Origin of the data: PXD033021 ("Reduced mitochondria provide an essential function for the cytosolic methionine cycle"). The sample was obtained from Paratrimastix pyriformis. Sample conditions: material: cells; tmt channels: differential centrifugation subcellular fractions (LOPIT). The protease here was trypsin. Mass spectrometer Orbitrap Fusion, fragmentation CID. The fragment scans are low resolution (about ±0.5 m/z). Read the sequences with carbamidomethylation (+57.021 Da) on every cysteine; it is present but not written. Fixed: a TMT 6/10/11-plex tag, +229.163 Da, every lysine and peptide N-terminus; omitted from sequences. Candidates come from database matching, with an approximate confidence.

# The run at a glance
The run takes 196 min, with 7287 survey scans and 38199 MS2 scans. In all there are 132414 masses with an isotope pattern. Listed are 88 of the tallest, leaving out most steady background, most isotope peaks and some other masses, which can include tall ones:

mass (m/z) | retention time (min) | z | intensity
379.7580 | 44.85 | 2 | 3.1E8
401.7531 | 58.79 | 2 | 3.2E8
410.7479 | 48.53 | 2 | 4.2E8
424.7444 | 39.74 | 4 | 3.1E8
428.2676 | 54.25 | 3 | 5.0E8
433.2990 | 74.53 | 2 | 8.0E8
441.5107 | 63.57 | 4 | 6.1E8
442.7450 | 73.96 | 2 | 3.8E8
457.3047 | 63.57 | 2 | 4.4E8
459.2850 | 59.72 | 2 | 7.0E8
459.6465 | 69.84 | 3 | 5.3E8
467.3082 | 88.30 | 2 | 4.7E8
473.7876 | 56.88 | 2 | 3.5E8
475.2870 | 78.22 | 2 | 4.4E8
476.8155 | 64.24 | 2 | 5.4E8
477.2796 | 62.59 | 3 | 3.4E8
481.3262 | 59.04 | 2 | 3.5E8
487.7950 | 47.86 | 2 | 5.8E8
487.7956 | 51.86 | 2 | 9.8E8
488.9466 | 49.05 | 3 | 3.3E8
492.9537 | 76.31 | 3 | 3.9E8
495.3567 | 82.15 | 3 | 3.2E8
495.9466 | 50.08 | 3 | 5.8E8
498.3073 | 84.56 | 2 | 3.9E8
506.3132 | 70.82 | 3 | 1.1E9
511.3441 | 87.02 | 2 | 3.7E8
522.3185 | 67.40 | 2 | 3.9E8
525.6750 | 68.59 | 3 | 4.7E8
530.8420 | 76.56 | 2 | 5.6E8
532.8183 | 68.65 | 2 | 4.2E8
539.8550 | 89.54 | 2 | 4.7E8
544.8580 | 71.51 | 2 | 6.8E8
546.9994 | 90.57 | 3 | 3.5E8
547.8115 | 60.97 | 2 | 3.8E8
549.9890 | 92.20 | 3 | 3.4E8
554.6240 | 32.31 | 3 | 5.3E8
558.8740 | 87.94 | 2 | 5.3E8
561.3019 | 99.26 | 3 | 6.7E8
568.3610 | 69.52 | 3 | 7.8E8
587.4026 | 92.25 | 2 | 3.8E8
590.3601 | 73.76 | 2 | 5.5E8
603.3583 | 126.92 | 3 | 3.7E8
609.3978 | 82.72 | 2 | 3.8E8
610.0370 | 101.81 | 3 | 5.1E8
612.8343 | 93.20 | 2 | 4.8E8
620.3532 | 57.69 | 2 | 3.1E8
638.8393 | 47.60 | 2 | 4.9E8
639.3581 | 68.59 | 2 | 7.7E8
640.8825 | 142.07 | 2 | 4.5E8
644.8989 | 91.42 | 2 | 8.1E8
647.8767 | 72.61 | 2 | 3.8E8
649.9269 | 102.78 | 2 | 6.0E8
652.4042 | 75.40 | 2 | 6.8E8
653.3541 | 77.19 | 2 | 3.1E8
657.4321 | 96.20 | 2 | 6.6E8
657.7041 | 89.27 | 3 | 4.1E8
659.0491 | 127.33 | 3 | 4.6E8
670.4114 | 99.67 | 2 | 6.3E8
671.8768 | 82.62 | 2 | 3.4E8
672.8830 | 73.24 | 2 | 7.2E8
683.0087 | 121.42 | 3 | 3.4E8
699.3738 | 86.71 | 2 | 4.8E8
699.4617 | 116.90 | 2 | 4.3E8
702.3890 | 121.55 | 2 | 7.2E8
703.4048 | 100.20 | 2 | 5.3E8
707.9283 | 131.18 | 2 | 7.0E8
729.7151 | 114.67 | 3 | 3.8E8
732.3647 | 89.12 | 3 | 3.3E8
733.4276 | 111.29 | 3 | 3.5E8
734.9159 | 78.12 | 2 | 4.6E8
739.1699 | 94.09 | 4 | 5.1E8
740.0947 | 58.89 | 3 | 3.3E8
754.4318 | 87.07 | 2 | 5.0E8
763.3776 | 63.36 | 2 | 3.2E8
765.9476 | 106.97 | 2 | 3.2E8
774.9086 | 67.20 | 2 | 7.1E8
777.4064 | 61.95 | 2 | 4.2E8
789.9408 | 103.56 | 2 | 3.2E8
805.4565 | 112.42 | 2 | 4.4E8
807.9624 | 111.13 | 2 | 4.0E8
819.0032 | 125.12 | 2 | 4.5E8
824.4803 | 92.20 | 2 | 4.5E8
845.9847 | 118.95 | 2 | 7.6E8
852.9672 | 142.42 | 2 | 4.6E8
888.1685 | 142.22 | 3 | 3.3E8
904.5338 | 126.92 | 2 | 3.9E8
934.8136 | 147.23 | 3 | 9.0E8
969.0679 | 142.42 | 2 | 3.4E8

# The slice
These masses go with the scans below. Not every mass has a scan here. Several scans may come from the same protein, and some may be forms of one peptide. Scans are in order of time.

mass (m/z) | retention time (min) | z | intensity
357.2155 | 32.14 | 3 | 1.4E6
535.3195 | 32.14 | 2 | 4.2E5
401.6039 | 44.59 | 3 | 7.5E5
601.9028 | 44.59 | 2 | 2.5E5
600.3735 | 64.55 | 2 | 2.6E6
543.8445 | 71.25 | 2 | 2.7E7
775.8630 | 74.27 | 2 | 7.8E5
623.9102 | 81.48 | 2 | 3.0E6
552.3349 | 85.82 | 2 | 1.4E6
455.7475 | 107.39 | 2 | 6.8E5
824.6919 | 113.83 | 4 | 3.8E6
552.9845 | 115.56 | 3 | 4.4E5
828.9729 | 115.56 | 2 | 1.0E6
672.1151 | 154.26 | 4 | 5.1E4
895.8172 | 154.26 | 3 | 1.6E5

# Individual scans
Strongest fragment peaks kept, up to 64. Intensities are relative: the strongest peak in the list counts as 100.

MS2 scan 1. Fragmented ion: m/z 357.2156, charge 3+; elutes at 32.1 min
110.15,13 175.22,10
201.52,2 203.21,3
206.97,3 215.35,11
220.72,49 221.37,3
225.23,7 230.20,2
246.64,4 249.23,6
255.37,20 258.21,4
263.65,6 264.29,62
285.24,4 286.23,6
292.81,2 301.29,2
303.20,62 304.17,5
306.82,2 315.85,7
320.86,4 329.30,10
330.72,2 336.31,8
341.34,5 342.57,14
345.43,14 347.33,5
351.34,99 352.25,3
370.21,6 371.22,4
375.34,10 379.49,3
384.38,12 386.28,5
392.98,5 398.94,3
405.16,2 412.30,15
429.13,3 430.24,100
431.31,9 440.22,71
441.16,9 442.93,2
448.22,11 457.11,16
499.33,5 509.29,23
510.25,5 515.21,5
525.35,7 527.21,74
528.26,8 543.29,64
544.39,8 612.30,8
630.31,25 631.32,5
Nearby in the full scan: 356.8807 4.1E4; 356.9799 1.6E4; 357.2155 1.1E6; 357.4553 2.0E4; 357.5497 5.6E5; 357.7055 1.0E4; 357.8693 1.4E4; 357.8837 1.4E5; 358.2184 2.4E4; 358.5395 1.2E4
Proposed sequence: VTISHQR, almost certain, 99%
Annotation: 175.22 [y1]; 303.20 [y2]; 440.22 [y3]; 220.72 [y3++]; 527.21 [y4]; 264.29 [y4++]; 329.30 [b1]; 430.24 [b2]; 543.29 [b3]; 630.31 [b4]; 384.38 [b5++]; 448.22 [b6++]; 412.30 [b2-H2O]; 525.35 [b3-H2O]; 375.34 [b5-H2O++]; 301.29 [a1]; 351.34 [p-H2O+++]; 110.15 [immonium H]; 431.31 [b2 iso1]; 441.16 [y3 iso1]; 528.26 [y4 iso1]; 544.39 [b3 iso1]; 631.32 [b4 iso1]

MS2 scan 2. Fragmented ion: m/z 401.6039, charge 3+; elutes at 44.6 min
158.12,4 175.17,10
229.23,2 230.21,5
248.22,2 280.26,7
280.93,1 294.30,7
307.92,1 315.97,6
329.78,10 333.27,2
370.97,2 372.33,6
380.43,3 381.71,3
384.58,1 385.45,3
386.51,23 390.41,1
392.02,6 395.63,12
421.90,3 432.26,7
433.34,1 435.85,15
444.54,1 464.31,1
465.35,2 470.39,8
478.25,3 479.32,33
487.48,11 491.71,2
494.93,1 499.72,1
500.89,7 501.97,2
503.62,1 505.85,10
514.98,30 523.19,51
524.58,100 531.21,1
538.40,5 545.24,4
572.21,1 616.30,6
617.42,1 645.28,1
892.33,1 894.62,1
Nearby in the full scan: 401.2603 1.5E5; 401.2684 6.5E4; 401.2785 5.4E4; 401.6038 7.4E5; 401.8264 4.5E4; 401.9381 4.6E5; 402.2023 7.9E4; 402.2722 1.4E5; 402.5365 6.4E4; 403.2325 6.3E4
Proposed sequence: KAIVSAR, almost certain, 99%
Annotation: 175.17 [y1]; 333.27 [y3]; 432.26 [y4]; 545.24 [y5]; 616.30 [y6]; 294.30 [b1++]; 329.78 [b2++]; 386.51 [b3++]; 435.85 [b4++]; 479.32 [b5++]; 514.98 [b6++]; 470.39 [b5-H2O++]; 505.85 [b6-H2O++]; 395.63 [p-H2O+++]; 433.34 [y4 iso1]; 617.42 [y6 iso1]

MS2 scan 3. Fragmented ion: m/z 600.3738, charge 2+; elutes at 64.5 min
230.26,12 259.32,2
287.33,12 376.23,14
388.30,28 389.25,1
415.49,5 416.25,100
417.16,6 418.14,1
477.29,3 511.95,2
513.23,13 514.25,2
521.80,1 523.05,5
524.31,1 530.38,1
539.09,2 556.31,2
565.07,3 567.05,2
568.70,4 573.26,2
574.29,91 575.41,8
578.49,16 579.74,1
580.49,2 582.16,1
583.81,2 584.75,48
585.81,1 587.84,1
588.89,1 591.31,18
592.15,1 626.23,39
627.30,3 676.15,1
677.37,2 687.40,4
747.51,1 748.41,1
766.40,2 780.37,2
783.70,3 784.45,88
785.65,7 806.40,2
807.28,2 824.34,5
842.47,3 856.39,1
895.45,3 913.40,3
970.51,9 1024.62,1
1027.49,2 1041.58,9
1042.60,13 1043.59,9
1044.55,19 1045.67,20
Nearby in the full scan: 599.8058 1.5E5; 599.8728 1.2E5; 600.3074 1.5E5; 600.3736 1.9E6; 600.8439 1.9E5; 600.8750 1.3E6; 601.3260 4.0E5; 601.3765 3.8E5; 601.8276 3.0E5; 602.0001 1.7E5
Proposed sequence: GEPIPTK, almost certain, 99%
Annotation: 376.23 [y1]; 477.29 [y2]; 574.29 [y3]; 687.40 [y4]; 784.45 [y5]; 913.40 [y6]; 287.33 [b1]; 416.25 [b2]; 513.23 [b3]; 626.23 [b4]; 824.34 [b6]; 556.31 [y3-H2O]; 766.40 [y5-H2O]; 895.45 [y6-H2O]; 806.40 [b6-H2O]; 259.32 [a1]; 388.30 [a2]; 591.31 [p-H2O++]; 417.16 [b2 iso1]; 514.25 [b3 iso1]; 575.41 [y3 iso1]; 627.30 [b4 iso1]

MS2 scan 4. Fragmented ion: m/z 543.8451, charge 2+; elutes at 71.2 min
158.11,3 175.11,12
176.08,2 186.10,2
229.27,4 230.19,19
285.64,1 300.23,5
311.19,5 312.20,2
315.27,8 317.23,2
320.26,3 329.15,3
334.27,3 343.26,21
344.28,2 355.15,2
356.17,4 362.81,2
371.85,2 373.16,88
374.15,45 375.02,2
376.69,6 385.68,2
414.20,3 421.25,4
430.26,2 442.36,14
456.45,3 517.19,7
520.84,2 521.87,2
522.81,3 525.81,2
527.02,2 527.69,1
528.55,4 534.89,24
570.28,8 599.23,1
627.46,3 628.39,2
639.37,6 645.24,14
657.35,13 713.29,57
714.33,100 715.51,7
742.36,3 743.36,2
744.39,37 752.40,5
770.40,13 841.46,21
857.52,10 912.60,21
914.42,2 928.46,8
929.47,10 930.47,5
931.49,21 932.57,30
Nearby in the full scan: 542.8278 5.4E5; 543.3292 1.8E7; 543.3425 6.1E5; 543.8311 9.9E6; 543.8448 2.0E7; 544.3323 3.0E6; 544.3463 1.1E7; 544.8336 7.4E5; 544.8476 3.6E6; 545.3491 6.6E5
Proposed sequence: LVQSIAAR, almost certain, 99%
Annotation: 175.11 [y1]; 317.23 [y3]; 430.26 [y4]; 517.19 [y5]; 645.24 [y6]; 744.39 [y7]; 373.16 [y7++]; 343.26 [b1]; 442.36 [b2]; 570.28 [b3]; 657.35 [b4]; 770.40 [b5]; 841.46 [b6]; 912.60 [b7]; 158.11 [y1-NH3]; 639.37 [b4-H2O]; 752.40 [b5-H2O]; 315.27 [a1]; 414.20 [a2]; 534.89 [p-H2O++]

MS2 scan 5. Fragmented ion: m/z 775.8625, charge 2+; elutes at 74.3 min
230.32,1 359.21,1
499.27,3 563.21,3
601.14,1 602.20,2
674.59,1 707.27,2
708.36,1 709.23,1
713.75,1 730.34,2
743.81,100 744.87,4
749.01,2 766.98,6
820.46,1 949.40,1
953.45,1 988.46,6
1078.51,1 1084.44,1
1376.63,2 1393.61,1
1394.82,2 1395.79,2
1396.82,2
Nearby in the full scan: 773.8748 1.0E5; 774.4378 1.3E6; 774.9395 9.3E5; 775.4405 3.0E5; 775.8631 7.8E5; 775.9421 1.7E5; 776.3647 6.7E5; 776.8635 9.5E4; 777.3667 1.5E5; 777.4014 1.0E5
Proposed sequence: AM(ox)DNYIMYER, highly likely, 90%
Annotation: 988.46 [y7]; 563.21 [b3]; 953.45 [b6]; 1376.63 [b9]; 766.98 [p-H2O++]

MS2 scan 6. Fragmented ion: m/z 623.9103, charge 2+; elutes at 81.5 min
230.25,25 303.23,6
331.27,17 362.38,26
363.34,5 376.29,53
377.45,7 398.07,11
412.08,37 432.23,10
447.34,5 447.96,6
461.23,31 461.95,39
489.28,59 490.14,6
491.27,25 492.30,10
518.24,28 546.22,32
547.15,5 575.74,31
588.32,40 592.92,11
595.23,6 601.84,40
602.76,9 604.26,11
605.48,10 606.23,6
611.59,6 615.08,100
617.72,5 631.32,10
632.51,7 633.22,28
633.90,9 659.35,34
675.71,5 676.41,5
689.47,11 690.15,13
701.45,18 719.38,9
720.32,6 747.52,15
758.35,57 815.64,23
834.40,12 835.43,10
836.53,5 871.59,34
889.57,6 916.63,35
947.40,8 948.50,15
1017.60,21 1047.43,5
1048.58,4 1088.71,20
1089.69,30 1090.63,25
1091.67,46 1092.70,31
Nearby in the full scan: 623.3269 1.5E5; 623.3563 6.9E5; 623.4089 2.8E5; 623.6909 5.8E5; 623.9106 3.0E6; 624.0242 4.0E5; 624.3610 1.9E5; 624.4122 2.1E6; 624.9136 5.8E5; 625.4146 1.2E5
Proposed sequence: TTNLVLK, almost certain, 99%
Annotation: 376.29 [y1]; 489.28 [y2]; 588.32 [y3]; 701.45 [y4]; 815.64 [y5]; 916.63 [y6]; 331.27 [b1]; 432.23 [b2]; 546.22 [b3]; 659.35 [b4]; 758.35 [b5]; 871.59 [b6]; 303.23 [a1]; 518.24 [a3]; 631.32 [a4]; 615.08 [p-H2O++]; 377.45 [y1 iso1]; 490.14 [y2 iso1]; 547.15 [b3 iso1]

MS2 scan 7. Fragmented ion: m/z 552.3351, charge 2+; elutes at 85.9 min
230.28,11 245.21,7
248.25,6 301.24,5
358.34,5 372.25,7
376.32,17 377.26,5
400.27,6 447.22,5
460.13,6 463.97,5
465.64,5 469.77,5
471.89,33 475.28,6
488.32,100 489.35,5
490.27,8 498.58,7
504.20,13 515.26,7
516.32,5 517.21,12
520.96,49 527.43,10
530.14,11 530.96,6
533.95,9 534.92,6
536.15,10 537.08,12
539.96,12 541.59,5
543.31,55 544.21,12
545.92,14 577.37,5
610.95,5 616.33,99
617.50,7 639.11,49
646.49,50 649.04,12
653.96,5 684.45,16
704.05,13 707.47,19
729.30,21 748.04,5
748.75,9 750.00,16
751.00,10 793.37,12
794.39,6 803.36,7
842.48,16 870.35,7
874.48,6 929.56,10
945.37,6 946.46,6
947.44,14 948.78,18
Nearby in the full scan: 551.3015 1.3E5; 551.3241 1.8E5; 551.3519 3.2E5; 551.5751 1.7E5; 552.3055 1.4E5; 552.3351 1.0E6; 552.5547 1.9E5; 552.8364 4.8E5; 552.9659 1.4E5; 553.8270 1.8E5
Proposed sequence: GLSEILSR, almost certain, 99%
Annotation: 488.32 [y4]; 400.27 [b2]; 616.33 [b4]; 729.30 [b5]; 842.48 [b6]; 929.56 [b7]; 372.25 [a2]; 543.31 [p-H2O++]; 489.35 [y4 iso1]; 617.50 [b4 iso1]

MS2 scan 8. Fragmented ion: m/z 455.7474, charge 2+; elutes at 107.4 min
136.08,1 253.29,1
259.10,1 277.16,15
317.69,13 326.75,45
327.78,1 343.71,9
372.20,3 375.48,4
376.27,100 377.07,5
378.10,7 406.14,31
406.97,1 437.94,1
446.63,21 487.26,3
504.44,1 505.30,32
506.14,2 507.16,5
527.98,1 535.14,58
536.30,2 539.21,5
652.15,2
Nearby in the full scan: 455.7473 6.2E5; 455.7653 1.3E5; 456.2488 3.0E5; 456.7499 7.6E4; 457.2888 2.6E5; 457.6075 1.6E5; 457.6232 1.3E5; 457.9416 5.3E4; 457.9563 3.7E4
Proposed sequence: no peptide assigned

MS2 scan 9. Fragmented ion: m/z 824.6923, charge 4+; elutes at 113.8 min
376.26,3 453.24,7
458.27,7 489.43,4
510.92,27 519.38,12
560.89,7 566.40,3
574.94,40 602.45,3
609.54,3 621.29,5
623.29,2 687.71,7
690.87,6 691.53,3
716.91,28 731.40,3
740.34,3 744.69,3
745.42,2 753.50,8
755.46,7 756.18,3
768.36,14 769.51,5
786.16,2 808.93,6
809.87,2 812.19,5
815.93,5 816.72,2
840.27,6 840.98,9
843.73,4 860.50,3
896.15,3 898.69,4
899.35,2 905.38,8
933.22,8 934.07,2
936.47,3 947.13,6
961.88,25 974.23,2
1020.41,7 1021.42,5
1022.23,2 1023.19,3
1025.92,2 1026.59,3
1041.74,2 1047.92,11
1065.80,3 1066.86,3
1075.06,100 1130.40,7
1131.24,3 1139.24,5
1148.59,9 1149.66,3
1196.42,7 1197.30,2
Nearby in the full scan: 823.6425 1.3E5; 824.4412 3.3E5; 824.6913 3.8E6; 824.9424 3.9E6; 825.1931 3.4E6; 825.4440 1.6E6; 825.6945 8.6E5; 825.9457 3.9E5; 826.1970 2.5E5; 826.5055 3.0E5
Proposed sequence: LDYFHDQPEGGQGLEYKEEILK, almost certain, 99%
Annotation: 376.26 [y1]; 489.43 [y2]; 602.45 [y3]; 731.40 [y4]; 860.50 [y5]; 840.98 [y10++]; 933.22 [y12++]; 961.88 [y13++]; 1075.06 [y15++]; 458.27 [b2]; 621.29 [b3]; 768.36 [b4]; 905.38 [b5]; 1020.41 [b6]; 510.92 [b6++]; 1148.59 [b7]; 574.94 [b7++]; 808.93 [b12++]; 753.50 [y16-H2O+++]; 769.51 [b4 iso1]; 1021.42 [b6 iso1]; 1149.66 [b7 iso1]

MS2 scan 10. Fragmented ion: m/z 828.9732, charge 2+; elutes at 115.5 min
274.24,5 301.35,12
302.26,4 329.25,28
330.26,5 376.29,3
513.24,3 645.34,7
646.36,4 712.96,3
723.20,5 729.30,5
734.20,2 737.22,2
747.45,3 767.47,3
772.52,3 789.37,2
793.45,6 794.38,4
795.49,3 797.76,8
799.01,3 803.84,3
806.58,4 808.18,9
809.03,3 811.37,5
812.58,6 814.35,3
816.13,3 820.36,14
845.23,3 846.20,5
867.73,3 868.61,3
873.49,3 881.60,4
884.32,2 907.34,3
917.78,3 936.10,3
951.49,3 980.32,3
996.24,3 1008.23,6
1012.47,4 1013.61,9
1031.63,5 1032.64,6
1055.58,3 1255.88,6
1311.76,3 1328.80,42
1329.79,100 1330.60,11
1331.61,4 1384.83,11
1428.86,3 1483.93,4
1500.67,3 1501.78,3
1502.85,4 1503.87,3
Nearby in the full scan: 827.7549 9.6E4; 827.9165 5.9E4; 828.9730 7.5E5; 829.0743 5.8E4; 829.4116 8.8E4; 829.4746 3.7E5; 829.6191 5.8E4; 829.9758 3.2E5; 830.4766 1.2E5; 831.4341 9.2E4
Proposed sequence: VPSISVAEIEEVR, almost certain, 99%
Annotation: 274.24 [y2]; 645.34 [y5]; 1031.63 [y9]; 1328.80 [y12]; 329.25 [b1]; 513.24 [b3]; 812.58 [b6]; 1013.61 [y9-H2O]; 1311.76 [y12-NH3]; 301.35 [a1]; 820.36 [p-H2O++]; 646.36 [y5 iso1]

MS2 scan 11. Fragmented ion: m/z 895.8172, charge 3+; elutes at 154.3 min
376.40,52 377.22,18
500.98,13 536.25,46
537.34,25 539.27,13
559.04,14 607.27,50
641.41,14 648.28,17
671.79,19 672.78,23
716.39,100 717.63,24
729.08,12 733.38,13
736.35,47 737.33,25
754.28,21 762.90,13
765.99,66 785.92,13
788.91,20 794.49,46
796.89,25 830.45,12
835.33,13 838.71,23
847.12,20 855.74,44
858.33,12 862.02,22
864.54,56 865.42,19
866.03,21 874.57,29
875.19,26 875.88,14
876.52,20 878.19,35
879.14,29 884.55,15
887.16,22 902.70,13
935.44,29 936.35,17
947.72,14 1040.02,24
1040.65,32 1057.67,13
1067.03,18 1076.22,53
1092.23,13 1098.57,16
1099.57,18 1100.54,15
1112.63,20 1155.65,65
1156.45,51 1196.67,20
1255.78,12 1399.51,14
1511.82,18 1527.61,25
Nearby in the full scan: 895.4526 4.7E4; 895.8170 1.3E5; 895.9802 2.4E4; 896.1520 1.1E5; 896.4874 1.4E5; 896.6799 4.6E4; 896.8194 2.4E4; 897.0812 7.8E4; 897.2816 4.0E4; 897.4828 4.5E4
Proposed sequence: AINLLTSGLTM(ox)AVGYAQEACK, almost certain, 99%
Annotation: 376.40 [y1]; 536.25 [y2]; 607.27 [y3]; 736.35 [y4]; 864.54 [y5]; 935.44 [y6]; 1098.57 [y7]; 641.41 [b4]; 855.74 [b6]; 1112.63 [b9]; 716.39 [b12++]; 765.99 [b13++]; 794.49 [b14++]; 875.88 [b15++]; 1040.02 [b18++]; 902.70 [b16-H2O++]; 1155.65 [y8 or b20++]; 377.22 [y1 iso1]; 737.33 [y4 iso1]; 865.42 [y5 iso1]; 936.35 [y6 iso1]

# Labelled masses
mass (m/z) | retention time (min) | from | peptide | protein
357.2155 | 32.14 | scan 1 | VTISHQR | C2 domain-containing protein (A0ABQ8UQL4)
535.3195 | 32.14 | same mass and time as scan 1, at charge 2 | VTISHQR | C2 domain-containing protein (A0ABQ8UQL4)
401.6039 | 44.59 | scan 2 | KAIVSAR | FHA domain-interacting nucleolar phosphoprotein (A0ABQ8UUE3)
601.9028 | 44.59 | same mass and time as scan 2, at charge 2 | KAIVSAR | FHA domain-interacting nucleolar phosphoprotein (A0ABQ8UUE3)
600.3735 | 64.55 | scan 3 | GEPIPTK | RNA polymerase-associated protein RTF1 (A0ABQ8UCF9)
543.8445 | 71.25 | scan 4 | LVQSIAAR | FHA domain-interacting nucleolar phosphoprotein (A0ABQ8UUE3)
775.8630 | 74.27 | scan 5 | AM(ox)DNYIMYER | FHA domain-interacting nucleolar phosphoprotein (A0ABQ8UUE3)
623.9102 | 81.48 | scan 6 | TTNLVLK | RNA polymerase-associated protein RTF1 (A0ABQ8UCF9)
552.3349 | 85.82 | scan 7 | GLSEILSR | C2 domain-containing protein (A0ABQ8UQL4)
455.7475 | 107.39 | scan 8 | not assigned | -
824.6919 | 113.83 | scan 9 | LDYFHDQPEGGQGLEYKEEILK | U4/U6 small nuclear ribonucleoprotein Prp31 (A0ABQ8U6K0)
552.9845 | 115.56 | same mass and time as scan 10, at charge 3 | VPSISVAEIEEVR | RNA polymerase-associated protein RTF1 (A0ABQ8UCF9)
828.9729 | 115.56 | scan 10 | VPSISVAEIEEVR | RNA polymerase-associated protein RTF1 (A0ABQ8UCF9)
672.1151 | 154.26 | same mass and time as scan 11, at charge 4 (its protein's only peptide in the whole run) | AINLLTSGLTM(ox)AVGYAQEACK | Uncharacterized protein (A0ABQ8UKW1) (rests on one peptide)
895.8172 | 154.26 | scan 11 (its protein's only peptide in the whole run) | AINLLTSGLTM(ox)AVGYAQEACK | Uncharacterized protein (A0ABQ8UKW1) (rests on one peptide)

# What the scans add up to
- Scans 1 and 7: 2 peptides of C2 domain-containing protein (PAPYR_5047, A0ABQ8UQL4). These scans cover residues 405-412 and 684-690 of its 950 residues.
- Scans 2, 4 and 5: 3 peptides of FHA domain-interacting nucleolar phosphoprotein (PAPYR_1339, A0ABQ8UUE3). These scans cover residues 122-131, 160-166 and 179-186 of its 260 residues.
- Scans 3, 6 and 10: 3 peptides of RNA polymerase-associated protein RTF1 (PAPYR_7696, A0ABQ8UCF9). These scans cover residues 111-123, 178-184 and 220-226 of its 594 residues.